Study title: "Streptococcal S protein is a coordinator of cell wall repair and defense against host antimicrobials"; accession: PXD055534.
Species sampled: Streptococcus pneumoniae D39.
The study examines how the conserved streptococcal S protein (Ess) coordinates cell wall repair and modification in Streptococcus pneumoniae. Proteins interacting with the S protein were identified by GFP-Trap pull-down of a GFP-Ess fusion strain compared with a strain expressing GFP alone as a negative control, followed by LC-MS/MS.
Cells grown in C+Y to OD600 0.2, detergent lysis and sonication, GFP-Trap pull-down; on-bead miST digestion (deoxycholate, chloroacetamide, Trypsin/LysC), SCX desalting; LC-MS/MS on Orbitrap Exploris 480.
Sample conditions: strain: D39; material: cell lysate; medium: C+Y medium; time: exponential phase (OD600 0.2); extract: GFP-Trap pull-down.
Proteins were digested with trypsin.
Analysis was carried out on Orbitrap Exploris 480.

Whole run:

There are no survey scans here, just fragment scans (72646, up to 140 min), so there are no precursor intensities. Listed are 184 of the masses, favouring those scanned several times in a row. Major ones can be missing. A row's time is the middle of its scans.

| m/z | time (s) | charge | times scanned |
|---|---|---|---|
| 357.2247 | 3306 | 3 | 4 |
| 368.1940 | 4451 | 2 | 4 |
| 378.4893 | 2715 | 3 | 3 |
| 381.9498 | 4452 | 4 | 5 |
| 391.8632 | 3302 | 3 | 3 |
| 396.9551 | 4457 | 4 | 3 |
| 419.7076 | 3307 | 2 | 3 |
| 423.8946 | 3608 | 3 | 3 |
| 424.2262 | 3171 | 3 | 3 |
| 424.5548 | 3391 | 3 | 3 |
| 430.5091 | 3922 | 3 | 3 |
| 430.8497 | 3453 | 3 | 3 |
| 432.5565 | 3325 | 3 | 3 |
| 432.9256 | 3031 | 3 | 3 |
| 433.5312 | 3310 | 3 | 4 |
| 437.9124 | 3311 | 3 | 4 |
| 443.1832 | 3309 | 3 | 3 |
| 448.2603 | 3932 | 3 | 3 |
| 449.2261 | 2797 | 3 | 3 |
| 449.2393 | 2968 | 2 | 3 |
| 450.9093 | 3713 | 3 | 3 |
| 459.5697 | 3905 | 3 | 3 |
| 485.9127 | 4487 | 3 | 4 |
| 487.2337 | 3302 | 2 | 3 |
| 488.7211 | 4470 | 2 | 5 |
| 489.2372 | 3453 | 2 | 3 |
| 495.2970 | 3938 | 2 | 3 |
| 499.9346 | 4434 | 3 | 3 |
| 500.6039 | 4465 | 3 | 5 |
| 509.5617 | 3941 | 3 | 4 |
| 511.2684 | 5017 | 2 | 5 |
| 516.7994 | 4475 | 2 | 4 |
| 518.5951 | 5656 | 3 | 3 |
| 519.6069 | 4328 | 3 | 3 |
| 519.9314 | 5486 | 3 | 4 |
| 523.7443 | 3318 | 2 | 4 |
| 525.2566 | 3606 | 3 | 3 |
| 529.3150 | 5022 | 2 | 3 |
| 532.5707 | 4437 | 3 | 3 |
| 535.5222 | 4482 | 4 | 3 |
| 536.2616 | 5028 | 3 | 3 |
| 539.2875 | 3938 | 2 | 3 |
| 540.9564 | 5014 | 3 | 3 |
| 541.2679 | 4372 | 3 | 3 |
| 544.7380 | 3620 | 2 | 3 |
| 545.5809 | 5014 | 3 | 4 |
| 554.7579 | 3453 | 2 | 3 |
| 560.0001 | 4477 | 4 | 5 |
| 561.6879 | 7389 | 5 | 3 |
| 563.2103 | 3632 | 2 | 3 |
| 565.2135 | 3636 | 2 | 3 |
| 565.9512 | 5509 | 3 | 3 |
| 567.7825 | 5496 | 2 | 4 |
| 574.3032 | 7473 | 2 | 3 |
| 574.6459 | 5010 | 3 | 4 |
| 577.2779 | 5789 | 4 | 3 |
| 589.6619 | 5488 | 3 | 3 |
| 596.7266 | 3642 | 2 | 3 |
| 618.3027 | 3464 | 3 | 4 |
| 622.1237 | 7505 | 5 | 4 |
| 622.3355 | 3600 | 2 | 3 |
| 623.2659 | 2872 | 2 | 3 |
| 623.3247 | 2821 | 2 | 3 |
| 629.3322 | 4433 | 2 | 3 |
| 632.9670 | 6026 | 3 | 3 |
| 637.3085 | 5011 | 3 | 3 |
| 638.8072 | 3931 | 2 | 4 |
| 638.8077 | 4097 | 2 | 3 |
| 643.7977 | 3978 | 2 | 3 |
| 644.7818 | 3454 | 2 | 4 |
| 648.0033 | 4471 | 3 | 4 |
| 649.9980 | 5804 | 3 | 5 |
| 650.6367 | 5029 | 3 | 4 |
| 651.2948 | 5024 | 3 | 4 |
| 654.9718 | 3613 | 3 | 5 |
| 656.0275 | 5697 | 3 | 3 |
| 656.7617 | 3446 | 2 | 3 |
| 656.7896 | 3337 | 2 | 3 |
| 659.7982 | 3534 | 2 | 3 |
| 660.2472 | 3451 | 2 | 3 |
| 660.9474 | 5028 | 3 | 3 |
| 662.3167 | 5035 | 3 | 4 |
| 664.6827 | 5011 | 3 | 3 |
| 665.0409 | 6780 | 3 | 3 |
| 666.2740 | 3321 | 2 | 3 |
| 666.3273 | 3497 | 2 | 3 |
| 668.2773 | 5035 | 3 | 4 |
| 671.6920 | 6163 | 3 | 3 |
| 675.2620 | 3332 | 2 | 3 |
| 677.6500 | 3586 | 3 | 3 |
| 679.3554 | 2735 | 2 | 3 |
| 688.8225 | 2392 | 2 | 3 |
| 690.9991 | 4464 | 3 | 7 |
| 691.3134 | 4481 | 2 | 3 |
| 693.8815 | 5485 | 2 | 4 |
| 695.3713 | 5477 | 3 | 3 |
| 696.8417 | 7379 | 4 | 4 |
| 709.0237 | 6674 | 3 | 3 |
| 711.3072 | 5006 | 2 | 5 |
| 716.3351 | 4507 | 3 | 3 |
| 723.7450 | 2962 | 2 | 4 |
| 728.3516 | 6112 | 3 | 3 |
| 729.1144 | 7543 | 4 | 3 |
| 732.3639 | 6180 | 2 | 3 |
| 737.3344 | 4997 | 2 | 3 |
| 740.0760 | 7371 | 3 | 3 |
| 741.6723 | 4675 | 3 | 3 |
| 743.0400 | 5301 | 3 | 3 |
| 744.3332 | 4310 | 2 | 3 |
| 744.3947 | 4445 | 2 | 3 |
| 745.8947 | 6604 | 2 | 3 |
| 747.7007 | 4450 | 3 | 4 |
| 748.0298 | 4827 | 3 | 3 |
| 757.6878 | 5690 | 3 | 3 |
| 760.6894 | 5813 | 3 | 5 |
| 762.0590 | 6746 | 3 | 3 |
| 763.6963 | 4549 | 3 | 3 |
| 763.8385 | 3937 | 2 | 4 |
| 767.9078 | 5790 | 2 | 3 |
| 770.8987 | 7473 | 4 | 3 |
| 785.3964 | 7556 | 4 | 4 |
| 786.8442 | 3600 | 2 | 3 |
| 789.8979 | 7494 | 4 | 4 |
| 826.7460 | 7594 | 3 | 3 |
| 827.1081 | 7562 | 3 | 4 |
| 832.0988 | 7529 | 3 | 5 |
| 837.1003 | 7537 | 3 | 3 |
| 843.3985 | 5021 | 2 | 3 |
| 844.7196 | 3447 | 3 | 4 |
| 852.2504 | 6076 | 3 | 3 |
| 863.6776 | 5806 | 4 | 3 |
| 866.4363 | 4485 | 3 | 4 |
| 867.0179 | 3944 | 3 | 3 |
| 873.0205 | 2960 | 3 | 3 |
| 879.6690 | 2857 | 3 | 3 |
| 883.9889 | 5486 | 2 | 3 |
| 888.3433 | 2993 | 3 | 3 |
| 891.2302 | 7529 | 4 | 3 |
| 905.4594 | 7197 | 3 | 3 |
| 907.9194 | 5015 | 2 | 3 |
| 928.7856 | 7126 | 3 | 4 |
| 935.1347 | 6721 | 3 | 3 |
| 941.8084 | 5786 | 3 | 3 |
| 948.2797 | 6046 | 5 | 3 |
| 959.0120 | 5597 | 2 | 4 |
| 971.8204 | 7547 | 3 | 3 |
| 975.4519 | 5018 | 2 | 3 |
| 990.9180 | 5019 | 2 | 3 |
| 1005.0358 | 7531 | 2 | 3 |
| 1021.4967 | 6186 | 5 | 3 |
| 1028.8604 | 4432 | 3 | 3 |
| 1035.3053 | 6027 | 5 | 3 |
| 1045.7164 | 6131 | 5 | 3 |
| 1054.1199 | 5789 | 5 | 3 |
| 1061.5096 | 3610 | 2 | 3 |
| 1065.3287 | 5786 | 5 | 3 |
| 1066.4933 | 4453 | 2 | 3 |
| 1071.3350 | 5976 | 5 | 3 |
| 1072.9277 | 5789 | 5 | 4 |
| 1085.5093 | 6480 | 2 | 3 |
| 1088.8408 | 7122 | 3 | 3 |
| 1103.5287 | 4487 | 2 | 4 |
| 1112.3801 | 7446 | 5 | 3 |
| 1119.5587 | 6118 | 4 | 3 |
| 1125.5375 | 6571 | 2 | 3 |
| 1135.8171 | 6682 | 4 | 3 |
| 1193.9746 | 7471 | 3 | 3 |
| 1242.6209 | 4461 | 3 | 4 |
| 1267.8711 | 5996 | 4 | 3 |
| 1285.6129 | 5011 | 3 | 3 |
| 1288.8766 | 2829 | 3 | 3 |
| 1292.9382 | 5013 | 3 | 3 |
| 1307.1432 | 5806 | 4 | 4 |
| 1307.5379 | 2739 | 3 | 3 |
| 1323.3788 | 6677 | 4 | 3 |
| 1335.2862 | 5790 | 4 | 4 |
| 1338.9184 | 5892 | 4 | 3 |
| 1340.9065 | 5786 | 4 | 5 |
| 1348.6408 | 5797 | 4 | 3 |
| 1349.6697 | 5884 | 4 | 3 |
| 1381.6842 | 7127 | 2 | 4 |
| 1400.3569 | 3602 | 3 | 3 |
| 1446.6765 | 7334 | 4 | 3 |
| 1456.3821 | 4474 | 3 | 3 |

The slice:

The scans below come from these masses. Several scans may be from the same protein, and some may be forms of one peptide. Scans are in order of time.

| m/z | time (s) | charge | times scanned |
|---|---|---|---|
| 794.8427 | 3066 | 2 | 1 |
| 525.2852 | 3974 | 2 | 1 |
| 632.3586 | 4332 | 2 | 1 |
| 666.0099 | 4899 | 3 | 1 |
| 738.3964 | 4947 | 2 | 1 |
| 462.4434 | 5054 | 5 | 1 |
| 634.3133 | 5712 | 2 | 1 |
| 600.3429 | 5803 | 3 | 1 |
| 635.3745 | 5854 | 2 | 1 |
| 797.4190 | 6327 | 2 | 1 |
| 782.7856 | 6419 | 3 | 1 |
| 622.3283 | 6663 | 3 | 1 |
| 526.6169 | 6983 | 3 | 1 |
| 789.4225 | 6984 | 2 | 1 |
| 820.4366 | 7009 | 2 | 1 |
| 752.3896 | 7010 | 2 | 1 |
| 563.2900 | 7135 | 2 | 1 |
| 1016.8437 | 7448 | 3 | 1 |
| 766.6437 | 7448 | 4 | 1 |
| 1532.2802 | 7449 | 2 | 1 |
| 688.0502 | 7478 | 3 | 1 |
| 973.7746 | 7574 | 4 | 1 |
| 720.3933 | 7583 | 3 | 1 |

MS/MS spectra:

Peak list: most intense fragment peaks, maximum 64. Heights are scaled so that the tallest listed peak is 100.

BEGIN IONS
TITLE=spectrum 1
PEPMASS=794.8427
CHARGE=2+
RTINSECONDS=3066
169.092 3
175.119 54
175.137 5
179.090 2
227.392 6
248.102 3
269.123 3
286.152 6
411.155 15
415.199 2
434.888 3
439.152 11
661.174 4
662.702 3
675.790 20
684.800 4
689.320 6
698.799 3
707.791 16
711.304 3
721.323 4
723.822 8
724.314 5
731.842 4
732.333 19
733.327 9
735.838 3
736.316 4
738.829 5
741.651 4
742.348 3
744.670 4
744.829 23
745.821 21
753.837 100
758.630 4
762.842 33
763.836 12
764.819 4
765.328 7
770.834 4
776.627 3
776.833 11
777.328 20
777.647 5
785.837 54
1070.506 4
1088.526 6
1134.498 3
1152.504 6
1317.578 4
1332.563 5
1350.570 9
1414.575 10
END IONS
Peptide matches: unidentified

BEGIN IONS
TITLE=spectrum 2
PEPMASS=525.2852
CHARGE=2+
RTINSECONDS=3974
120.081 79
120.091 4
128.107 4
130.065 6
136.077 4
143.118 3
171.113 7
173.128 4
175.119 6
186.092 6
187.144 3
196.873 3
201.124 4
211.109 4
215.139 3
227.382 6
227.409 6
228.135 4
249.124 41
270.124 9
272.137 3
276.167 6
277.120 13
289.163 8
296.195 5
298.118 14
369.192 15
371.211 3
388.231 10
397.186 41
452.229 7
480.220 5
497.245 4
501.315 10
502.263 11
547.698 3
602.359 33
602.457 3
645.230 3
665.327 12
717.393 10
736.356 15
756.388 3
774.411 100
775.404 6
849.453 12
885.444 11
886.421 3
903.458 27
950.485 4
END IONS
Peptide matches:
1. VTLAYPETR: 99%
What each peak is: 774.41 [b(7)], 736.36 [y(6)], 849.45 [y(7)], 665.33 [y(5)], 502.26 [y(4)], 276.17 [y(2)], 175.12 [y(1)], 296.20 [b(3)-H2O], 173.13 [a(2)], 201.12 [b(2)], 136.08 [imm(Y)], 950.49 [y(8)], 756.39 [b(7)-H2O]
Probable second peptide in the scan: FEGDTLVNR, charge 2, m/z 525.76; its peaks: 277.12 [b(2)], 289.16 [y(2)], 388.23 [y(3)], 501.32 [y(4)], 602.36 [y(5)], 717.39 [y(6)], 903.46 [y(8)]

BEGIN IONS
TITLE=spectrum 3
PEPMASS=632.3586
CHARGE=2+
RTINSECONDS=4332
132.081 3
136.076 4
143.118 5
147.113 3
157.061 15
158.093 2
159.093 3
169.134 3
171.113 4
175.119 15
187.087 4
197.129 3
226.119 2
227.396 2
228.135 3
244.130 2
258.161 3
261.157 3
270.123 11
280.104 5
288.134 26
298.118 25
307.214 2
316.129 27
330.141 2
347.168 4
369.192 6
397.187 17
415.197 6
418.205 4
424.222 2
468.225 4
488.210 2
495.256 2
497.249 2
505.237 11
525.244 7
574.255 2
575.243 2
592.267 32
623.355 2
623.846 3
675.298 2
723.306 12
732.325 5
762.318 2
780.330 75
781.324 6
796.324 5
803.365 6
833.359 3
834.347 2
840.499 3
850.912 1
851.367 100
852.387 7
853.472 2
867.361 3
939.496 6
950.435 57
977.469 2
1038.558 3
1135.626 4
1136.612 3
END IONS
Peptide matches:
1. KPVSPLFAYNK: 90%
What each peak is: 939.50 [y(8)], 1135.63 [y(10)], 136.08 [imm(Y)], 261.16 [y(2)], 1038.56 [y(9)], 623.85 [parent-NH3²⁺], 147.11 [y(1)], 840.50 [b(8)], 623.36 [parent-H2O²⁺], 307.21 [b(3)-H2O], 495.26 [y(4)], 424.22 [y(3)], 244.13 [y(2)-NH3]

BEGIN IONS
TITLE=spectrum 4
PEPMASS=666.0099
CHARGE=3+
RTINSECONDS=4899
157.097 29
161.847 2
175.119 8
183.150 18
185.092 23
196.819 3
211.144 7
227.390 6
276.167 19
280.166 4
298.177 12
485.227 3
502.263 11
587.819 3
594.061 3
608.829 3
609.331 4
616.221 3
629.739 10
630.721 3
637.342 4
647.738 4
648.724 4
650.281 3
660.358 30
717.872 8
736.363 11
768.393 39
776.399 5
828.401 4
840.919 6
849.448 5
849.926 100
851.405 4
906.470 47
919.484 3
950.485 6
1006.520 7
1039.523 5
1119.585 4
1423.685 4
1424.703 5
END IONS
Compared with scan 2, the neutral mass is about 946.45 Da heavier. The peaks in common include that scan's y(1), y(2), y(4), y(6) and y(7).
Peptide matches:
1. SPIYTDNRVTLAYPETR: 99%
What each peak is: 849.93 [y(14)²⁺], 906.47 [y(15)²⁺], 768.39 [y(13)²⁺], 660.36 [y(11)²⁺], 157.10 [a(2)], 185.09 [b(2)], 276.17 [y(2)], 183.15 [int PI-CO], 298.18 [b(3)], 502.26 [y(4)], 736.36 [y(6)], 717.87 [y(12)²⁺], 175.12 [y(1)], 211.14 [int PI], 840.92 [y(14)-H2O²⁺], 849.45 [y(7)], 280.17 [b(3)-H2O]

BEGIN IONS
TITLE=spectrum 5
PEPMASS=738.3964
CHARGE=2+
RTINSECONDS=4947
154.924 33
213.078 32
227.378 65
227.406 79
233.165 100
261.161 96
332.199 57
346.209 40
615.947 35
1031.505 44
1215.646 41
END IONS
Peptide matches:
1. LFALNSNQEIAQK: 90%
What each peak is: 233.17 [a(2)], 261.16 [b(2)], 332.20 [b(3)], 1031.51 [y(9)], 1215.65 [y(11)], 346.21 [y(3)]

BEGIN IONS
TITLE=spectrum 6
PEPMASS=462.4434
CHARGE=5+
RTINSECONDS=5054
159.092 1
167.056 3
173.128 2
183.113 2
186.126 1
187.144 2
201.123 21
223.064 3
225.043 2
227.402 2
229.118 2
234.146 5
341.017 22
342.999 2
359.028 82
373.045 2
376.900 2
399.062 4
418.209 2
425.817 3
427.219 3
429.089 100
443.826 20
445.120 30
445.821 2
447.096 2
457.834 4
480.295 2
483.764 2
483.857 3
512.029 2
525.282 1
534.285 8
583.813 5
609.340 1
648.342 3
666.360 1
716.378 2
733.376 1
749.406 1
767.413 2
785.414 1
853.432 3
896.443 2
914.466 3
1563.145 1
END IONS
Peptide matches:
1. DIEIRVEGTEVTLHRPNDSK: 90%
What each peak is: 201.12 [a(2)], 534.29 [y(9)²⁺], 234.15 [y(2)], 853.43 [y(7)], 648.34 [y(11)²⁺], 427.22 [y(7)²⁺], 229.12 [b(2)], 483.76 [y(8)²⁺], 716.38 [y(6)], 609.34 [b(5)-H2O], 525.28 [y(9)-H2O²⁺]

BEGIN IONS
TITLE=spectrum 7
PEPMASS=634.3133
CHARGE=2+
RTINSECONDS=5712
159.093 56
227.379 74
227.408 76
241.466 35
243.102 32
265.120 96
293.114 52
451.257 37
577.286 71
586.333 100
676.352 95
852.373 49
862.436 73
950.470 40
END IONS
Peptide matches:
1. EYIWVVDESK: 90%
What each peak is: 265.12 [a(2)], 676.35 [y(6)], 862.44 [y(7)], 577.29 [y(5)], 159.09 [imm(W)], 293.11 [b(2)]

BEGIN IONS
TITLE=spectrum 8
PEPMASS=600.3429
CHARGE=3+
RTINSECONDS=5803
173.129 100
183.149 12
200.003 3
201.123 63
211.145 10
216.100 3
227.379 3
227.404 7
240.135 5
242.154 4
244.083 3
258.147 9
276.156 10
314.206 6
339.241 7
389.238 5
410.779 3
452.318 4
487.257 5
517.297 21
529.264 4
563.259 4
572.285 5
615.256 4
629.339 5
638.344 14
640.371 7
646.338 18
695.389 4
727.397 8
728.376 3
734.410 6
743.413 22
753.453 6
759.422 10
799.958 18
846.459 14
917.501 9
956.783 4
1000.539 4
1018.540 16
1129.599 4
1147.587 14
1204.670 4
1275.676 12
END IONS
Peptide matches:
1. TVLPLKETASLEGAIEK: 99%
What each peak is: 173.13 [a(2)], 201.12 [b(2)], 743.41 [y(14)²⁺], 517.30 [y(5)], 799.96 [y(15)²⁺], 646.34 [y(6)], 1018.54 [y(10)], 1147.59 [y(11)], 846.46 [y(8)], 638.34 [y(12)²⁺], 183.15 [int LP-CO], 1275.68 [y(12)], 211.15 [int LP], 759.42 [y(7)], 276.16 [y(2)], 258.15 [y(2)-H2O], 917.50 [y(9)], 339.24 [int PLK], 640.37 [int PLKETA], 314.21 [b(3)], 734.41 [y(14)-H2O²⁺], 389.24 [y(3)], 629.34 [y(12)-H2O²⁺], 1000.54 [y(10)-H2O]

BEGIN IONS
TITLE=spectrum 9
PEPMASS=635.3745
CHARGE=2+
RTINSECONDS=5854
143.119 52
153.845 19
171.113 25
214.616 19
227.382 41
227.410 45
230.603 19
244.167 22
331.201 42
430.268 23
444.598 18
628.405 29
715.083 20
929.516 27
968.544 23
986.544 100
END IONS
Peptide matches:
1. GLLGSDVVVVSPK: 99%
What each peak is: 986.54 [y(10)], 143.12 [a(2)], 331.20 [y(3)], 628.41 [y(6)], 929.52 [y(9)], 171.11 [b(2)], 968.54 [y(10)-H2O], 430.27 [y(4)], 244.17 [y(2)]

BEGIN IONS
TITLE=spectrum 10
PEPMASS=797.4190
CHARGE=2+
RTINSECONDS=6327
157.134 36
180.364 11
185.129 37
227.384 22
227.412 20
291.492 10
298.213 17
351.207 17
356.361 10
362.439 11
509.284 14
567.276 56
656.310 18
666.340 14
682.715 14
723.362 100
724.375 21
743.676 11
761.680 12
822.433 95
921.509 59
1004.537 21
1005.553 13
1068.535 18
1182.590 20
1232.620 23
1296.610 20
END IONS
Peptide matches:
1. ALLNNM[+15.9949]VVGVSEGFK: 99%
What each peak is: 723.36 [y(7)], 822.43 [y(8)], 921.51 [y(9)], 567.28 [y(5)], 185.13 [b(2)], 157.13 [a(2)], 1232.62 [y(12)-CH4SO], 1004.54 [y(10)-CH4SO], 1296.61 [y(12)], 1182.59 [y(11)], 656.31 [b(6)-NH3], 1068.54 [y(10)], 351.21 [y(3)], 298.21 [b(3)], 666.34 [y(6)]

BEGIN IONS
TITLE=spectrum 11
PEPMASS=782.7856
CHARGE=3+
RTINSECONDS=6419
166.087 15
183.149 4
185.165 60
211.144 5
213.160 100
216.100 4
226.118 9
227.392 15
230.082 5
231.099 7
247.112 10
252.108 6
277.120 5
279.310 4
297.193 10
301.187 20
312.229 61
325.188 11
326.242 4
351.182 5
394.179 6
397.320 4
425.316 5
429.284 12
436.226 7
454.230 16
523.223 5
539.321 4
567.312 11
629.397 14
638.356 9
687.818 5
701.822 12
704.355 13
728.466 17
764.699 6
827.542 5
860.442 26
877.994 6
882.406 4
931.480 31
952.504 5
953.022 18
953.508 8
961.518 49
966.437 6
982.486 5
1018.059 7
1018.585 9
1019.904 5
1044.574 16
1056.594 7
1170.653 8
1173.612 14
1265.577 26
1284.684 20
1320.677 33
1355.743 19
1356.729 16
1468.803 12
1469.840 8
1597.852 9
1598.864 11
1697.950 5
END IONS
Peptide matches:
1. VIVLPAGVELANNDNVVTVKGPK: 99%
What each peak is: 213.16 [b(2)], 312.23 [b(3)], 185.17 [a(2)], 961.52 [y(19)²⁺], 1284.68 [y(12)], 301.19 [y(3)], 1355.74 [y(13)], 953.02 [y(19)-NH3²⁺], 728.47 [y(7)], 454.23 [int PAGVE], 629.40 [y(6)], 1468.80 [y(14)], 429.28 [y(4)], 567.31 [int PAGVEL], 325.19 [int PAGV], 1598.86 [y(15) isotope], 226.12 [int PAG], 1597.85 [y(15)], 1170.65 [y(11)], 1018.06 [y(20)²⁺], 1056.59 [y(10)], 952.50 [y(19)-H2O²⁺], 211.14 [int LP], 425.32 [b(4)], 827.54 [y(8)], 326.24 [int IVL], 397.32 [a(4)], 183.15 [int LP-CO]

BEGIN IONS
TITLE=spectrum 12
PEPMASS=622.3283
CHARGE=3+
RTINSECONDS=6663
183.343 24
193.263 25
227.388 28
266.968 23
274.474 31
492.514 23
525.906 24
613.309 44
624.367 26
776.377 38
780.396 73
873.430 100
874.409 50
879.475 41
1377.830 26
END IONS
Peptide matches:
1. ASAHSINVVLPYFGYAR: 90%
What each peak is: 873.43 [y(7)], 780.40 [b(8)], 613.31 [y(5)], 879.48 [b(9)], 776.38 [y(6)]

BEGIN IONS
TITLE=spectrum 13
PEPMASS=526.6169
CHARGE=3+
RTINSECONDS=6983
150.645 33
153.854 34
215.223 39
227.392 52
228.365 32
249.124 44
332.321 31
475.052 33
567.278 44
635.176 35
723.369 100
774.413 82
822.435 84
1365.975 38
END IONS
Against scan 10, this peptide measures about 15.99 Da lighter. Recurring here: that scan's y(5), y(7) and y(8).
Peptide matches:
1. ALLNNMVVGVSEGFK: 60%
2. other: 40%
What each peak is: 723.37 [y(7)], 822.44 [y(8)], 567.28 [y(5)]

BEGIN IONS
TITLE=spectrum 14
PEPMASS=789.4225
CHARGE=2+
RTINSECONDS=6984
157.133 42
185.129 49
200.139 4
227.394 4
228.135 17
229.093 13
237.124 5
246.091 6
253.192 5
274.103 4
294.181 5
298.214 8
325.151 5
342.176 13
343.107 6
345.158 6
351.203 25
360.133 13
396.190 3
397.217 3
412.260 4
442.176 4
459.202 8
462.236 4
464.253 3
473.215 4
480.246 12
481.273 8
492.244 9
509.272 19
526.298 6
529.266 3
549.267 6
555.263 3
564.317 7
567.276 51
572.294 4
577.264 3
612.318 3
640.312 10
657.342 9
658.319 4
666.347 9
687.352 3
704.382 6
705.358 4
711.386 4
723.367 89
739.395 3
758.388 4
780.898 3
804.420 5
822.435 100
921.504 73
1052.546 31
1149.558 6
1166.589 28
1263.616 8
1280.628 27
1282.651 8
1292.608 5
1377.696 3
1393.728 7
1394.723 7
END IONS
Relative to scan 10, this peptide measures about 15.99 Da lighter. Shared peaks include scan 10's b(2), b(3), y(3), y(5), y(6), y(7), y(8) and y(9). Moved by the same mass: scan 10's y(10) to 1052.55, y(11) to 1166.59, y(12) to 1280.63.
Peptide matches:
1. ALLNNMVVGVSEGFK: 99%
What each peak is: 822.44 [y(8)], 723.37 [y(7)], 921.50 [y(9)], 567.28 [y(5)], 185.13 [b(2)], 157.13 [a(2)], 1052.55 [y(10)], 1166.59 [y(11)], 1280.63 [y(12)], 351.20 [y(3)], 509.27 [b(5)-NH3], 228.14 [int LN], 360.13 [int NNM], 229.09 [int NN], 342.18 [int LNN], 480.25 [y(4)], 640.31 [b(6)-NH3], 666.35 [y(6)], 657.34 [b(6)], 298.21 [b(3)], 459.20 [int NNMV], 1394.72 [y(13) isotope], 1393.73 [y(13)], 345.16 [int NMV], 549.27 [y(5)-H2O], 526.30 [b(5)], 1149.56 [y(11)-NH3], 246.09 [int NM], 294.18 [y(2)], 804.42 [y(8)-H2O], 473.22 [int LNNM], 705.36 [y(7)-H2O], 462.24 [y(4)-H2O], 274.10 [int SEG], 200.14 [int LN-CO], 412.26 [b(4)]

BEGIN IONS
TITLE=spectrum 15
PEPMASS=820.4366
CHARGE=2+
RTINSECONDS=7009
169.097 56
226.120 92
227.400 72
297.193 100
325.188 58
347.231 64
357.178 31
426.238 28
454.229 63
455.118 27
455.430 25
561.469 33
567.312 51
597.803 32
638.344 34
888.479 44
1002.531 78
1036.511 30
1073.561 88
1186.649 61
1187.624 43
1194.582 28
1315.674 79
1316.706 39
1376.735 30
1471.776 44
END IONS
Peptide matches:
1. PAGVELANNDNVVTVK: 99%
What each peak is: 297.19 [a(4)], 226.12 [b(3)], 1073.56 [y(10)], 1315.67 [y(12)], 1002.53 [y(9)], 347.23 [y(3)], 454.23 [b(5)], 1186.65 [y(11)], 325.19 [b(4)], 169.10 [b(2)], 567.31 [b(6)], 888.48 [y(8)], 1471.78 [y(14)], 638.34 [b(7)], 357.18 [int AGVE], 1194.58 [b(12)], 426.24 [a(5)]

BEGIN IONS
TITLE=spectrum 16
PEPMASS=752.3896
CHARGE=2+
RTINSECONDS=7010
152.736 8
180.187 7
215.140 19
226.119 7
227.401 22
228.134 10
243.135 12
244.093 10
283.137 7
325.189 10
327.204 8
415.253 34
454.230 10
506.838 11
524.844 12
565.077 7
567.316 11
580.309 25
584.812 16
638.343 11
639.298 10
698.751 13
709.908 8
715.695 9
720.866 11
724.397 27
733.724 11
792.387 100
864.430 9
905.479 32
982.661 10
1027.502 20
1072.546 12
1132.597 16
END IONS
Peptide matches:
1. ELENLLPDYLER: 90%
What each peak is: 792.39 [y(6)], 905.48 [y(7)], 580.31 [y(4)], 215.14 [a(2)], 1132.60 [y(9)], 243.14 [b(2)]

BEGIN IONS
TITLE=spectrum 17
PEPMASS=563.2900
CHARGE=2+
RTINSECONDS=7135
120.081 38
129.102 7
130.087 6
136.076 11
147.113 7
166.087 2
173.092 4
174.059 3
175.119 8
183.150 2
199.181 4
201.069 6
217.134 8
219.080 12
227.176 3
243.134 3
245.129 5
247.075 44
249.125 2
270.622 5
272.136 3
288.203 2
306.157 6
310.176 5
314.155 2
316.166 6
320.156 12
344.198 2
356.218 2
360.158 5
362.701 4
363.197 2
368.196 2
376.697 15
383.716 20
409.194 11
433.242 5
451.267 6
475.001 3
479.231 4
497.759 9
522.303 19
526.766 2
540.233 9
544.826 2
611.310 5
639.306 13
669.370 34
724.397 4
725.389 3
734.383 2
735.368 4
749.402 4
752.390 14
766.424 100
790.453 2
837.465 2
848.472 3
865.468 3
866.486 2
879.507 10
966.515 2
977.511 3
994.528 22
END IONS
Peptide matches:
1. MDLPFAYIR: 99%
What each peak is: 766.42 [y(6)], 247.08 [b(2)], 120.08 [imm(F)], 669.37 [y(5)], 994.53 [y(8)], 383.72 [y(6)²⁺], 522.30 [y(4)], 219.08 [a(2)], 136.08 [imm(Y)], 879.51 [y(7)], 175.12 [y(1)], 217.13 [int PF-CO], 316.17 [int PFA], 451.27 [y(3)], 245.13 [int PF], 360.16 [b(3)], 749.40 [y(6)-NH3], 479.23 [int PFAY], 977.51 [y(8)-NH3], 288.20 [y(2)]

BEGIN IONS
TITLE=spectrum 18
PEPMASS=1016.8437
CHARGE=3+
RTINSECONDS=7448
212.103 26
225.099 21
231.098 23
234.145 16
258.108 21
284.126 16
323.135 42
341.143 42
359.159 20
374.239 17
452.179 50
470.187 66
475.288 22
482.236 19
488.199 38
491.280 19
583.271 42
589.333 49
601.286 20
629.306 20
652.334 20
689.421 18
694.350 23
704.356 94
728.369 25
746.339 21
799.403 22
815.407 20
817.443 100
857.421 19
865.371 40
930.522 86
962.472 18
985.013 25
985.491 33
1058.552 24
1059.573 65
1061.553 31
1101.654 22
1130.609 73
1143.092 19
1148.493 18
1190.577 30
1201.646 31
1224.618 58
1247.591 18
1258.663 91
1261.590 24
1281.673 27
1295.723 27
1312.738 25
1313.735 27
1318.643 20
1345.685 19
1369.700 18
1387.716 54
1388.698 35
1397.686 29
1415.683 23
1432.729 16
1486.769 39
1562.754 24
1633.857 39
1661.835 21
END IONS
Peptide matches:
1. EGATEIYAVSSHGLFVEGAAELLDNTNIK: 99%
What each peak is: 817.44 [y(7)], 704.36 [y(6)], 1258.66 [y(12)], 930.52 [y(8)], 1130.61 [y(10)], 470.19 [b(5)-H2O], 1059.57 [y(9)], 1224.62 [y(23)²⁺], 1387.72 [y(13)], 589.33 [y(5)], 583.27 [b(6)-H2O], 341.14 [b(4)-H2O], 1633.86 [y(15)], 1486.77 [y(14)], 488.20 [b(5)], 1201.65 [y(11)], 1397.69 [b(14)-H2O], 1562.75 [b(15)], 1415.68 [b(14)], 694.35 [y(13)²⁺], 231.10 [int TE], 475.29 [y(4)], 225.10 [int SH], 1661.84 [b(16)], 258.11 [b(3)], 746.34 [b(7)-H2O], 601.29 [b(6)], 359.16 [b(4)], 1345.69 [y(25)²⁺], 1143.09 [y(22)²⁺], 1369.70 [y(13)-H2O], 374.24 [y(3)]

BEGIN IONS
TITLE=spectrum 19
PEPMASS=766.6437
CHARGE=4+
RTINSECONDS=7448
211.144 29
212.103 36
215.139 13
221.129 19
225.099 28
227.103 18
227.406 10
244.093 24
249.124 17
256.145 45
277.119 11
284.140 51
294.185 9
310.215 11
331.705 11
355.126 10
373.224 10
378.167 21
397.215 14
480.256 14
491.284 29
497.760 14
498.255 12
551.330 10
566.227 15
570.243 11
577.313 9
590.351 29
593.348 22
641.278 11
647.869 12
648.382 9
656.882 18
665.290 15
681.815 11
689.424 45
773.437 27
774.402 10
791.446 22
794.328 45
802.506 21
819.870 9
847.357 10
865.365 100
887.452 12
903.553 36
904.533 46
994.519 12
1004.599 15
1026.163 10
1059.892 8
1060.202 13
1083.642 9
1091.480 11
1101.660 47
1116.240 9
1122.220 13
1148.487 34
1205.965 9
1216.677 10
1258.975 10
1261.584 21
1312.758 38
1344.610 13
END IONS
Peptide matches:
1. SHPDEVEAPEGITFELPNPTTIVVSGISK: 99%
What each peak is: 865.37 [b(8)], 1101.66 [y(11)], 689.42 [y(7)], 794.33 [b(7)], 1312.76 [y(13)], 903.55 [y(9)], 212.10 [int PN], 1148.49 [b(11)], 590.35 [y(6)], 211.14 [int LP], 491.28 [y(5)], 225.10 [b(2)], 1261.58 [b(12)], 378.17 [int TFE], 802.51 [y(8)], 221.13 [int TF-CO], 656.88 [y(13)²⁺], 227.10 [int PE], 249.12 [int TF], 665.29 [b(6)], 566.23 [b(5)], 1004.60 [y(10)], 1344.61 [b(13)-H2O], 215.14 [int IT], 647.87 [y(13)-H2O²⁺], 498.26 [int PEGIT], 277.12 [int FE], 1091.48 [b(10)], 570.24 [int PDEVE], 641.28 [int PDEVEA], 681.82 [b(13)²⁺], 847.36 [b(8)-H2O], 551.33 [y(11)²⁺], 819.87 [b(15)²⁺], 1083.64 [y(11)-H2O]

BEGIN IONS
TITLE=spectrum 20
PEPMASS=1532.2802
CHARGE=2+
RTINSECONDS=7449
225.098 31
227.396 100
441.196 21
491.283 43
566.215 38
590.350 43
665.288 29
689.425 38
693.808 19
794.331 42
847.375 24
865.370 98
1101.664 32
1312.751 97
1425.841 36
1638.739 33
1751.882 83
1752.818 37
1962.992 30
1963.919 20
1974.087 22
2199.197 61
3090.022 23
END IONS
The same neutral mass as scan 19, at another charge and at about the same time. Recurring here: scan 19's b(6), b(7), b(8), y(5), y(6), y(7), y(11) and y(13).
Peptide matches:
1. SHPDEVEAPEGITFELPNPTTIVVSGISK: 90%
What each peak is: 865.37 [b(8)], 1312.75 [y(13)], 2199.20 [y(21)], 491.28 [y(5)], 590.35 [y(6)], 794.33 [b(7)], 689.43 [y(7)], 566.22 [b(5)], 1425.84 [y(14)], 1638.74 [b(15)], 1101.66 [y(11)], 225.10 [b(2)], 665.29 [b(6)], 441.20 [int PDEV]

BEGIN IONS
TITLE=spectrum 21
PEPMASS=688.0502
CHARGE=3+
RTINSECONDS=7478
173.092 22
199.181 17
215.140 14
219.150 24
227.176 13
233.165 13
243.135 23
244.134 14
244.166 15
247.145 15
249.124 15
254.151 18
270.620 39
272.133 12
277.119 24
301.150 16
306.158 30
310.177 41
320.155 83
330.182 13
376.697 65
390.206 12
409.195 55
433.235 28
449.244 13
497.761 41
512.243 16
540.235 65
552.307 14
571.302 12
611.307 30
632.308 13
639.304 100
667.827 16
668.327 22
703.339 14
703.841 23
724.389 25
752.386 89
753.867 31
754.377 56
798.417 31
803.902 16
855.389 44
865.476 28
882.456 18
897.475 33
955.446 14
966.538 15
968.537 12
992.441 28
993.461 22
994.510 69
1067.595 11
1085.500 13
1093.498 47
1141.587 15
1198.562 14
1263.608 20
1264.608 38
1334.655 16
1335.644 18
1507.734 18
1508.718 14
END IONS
Peptide matches: unknown
Several fragments fit a peptide of similar m/z: RDHMVLLEFVTAAGITHGMDELYK, charge 4, m/z 687.35; its peaks: 272.13 [b(2)], 310.18 [y(2)], 409.20 [b(3)], 540.24 [b(4)], 552.31 [y(4)], 639.30 [b(5)], 752.39 [b(6)], 855.39 [y(7)], 865.48 [b(7)], 994.51 [b(8)], 1093.50 [y(9)], 1141.59 [b(9)], 1263.61 [y(11)]

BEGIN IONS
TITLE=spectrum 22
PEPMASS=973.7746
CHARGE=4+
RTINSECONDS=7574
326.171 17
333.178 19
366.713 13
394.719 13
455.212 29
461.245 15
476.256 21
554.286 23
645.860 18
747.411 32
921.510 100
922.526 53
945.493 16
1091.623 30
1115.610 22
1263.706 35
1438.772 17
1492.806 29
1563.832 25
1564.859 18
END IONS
Peptide matches:
1. TLIENGFVEAIKEAFPEVEVIAGTATAGIPHGAIIADK: 60%
2. other: 40%
What each peak is: 921.51 [y(9)], 1263.71 [y(13)], 1091.62 [y(11)], 455.21 [int PEVE], 1492.81 [y(16)], 1563.83 [y(17)], 554.29 [b(5)-NH3], 1115.61 [y(23)²⁺], 333.18 [y(3)], 326.17 [int PEV]

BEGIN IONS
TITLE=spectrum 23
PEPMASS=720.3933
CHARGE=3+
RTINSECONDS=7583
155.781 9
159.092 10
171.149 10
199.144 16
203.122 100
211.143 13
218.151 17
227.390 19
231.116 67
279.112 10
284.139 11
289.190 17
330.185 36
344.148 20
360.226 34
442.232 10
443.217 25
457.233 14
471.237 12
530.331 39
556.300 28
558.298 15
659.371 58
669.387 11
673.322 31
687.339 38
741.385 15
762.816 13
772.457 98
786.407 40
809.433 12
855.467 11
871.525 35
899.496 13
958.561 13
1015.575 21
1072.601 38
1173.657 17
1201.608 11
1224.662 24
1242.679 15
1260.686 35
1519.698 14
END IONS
Peptide matches:
1. MVVVEDLISTGGSVLEAVAAAK: 99%
What each peak is: 203.12 [a(2)], 772.46 [y(8)], 231.12 [b(2)], 659.37 [y(7)], 786.41 [b(7)], 530.33 [y(6)], 1072.60 [y(12)], 330.19 [b(3)], 871.53 [y(9)], 1260.69 [y(14)], 360.23 [y(4)], 673.32 [b(6)], 443.22 [int VVED], 1015.58 [y(11)], 344.15 [int VED], 218.15 [y(2)], 1173.66 [y(13)], 289.19 [y(3)], 199.14 [int VV], 558.30 [b(5)], 1242.68 [y(14)-H2O], 457.23 [int VEDL], 899.50 [b(8)], 958.56 [y(10)], 1201.61 [b(12)], 171.15 [int VV-CO]

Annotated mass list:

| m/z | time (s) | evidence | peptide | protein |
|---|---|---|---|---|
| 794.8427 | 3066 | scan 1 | unlabelled | - |
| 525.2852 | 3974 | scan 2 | VTLAYPETR | pyrE |
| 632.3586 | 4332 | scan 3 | KPVSPLFAYNK | prs2 |
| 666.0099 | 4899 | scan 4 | SPIYTDNRVTLAYPETR | pyrE |
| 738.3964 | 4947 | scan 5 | LFALNSNQEIAQK | prs2 |
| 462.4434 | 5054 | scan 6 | DIEIRVEGTEVTLHRPNDSK | rplF |
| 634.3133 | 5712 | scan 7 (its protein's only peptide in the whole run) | EYIWVVDESK | rpiA (rests on one peptide) |
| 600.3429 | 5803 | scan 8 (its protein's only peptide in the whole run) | TVLPLKETASLEGAIEK | yajC-2 (rests on one peptide) |
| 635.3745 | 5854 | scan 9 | GLLGSDVVVVSPK | prs2 |
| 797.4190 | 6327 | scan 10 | ALLNNM[+15.9949]VVGVSEGFK | rplF |
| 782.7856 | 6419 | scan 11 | VIVLPAGVELANNDNVVTVKGPK | rplF |
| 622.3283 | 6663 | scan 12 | ASAHSINVVLPYFGYAR | prs2 |
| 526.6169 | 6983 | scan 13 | ALLNNMVVGVSEGFK (uncertain) | rplF, if the peptide is right |
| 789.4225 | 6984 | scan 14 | ALLNNMVVGVSEGFK | rplF |
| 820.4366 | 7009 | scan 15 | PAGVELANNDNVVTVK | rplF |
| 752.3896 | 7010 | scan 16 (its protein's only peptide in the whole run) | ELENLLPDYLER | arcA (rests on one peptide) |
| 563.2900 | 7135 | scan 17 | MDLPFAYIR | pyrE |
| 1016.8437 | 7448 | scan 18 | EGATEIYAVSSHGLFVEGAAELLDNTNIK | prs2 |
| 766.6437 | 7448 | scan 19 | SHPDEVEAPEGITFELPNPTTIVVSGISK | rplF |
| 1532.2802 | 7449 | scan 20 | SHPDEVEAPEGITFELPNPTTIVVSGISK | rplF |
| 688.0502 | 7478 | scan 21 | unlabelled | - |
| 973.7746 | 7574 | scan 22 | TLIENGFVEAIKEAFPEVEVIAGTATAGIPHGAIIADK (uncertain) | pyrE, if the peptide is right |
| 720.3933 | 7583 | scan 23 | MVVVEDLISTGGSVLEAVAAAK | pyrE |

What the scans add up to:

- Scans 2, 4, 17 and 23: 4 peptides of Orotate phosphoribosyltransferase (pyrE, Q04LJ2). These scans cover residues 33-49, 88-96 and 118-139 of its 210 residues. Scan 22 may belong here too.
- Scans 3, 5, 9, 12 and 18: 5 peptides of Putative ribose-phosphate pyrophosphokinase 2 (prs2, P65241). These scans cover residues 9-21, 83-99, 162-174, 241-269 and 307-317 of its 319 residues.
- Scans 6, 10, 11, 14, 15, 19 and 20: 5 peptides of Large ribosomal subunit protein uL6 (rplF, Q04MM1). These scans cover residues 8-30, 40-59, 70-84 and 110-138 of its 178 residues. Scan 13 may belong here too.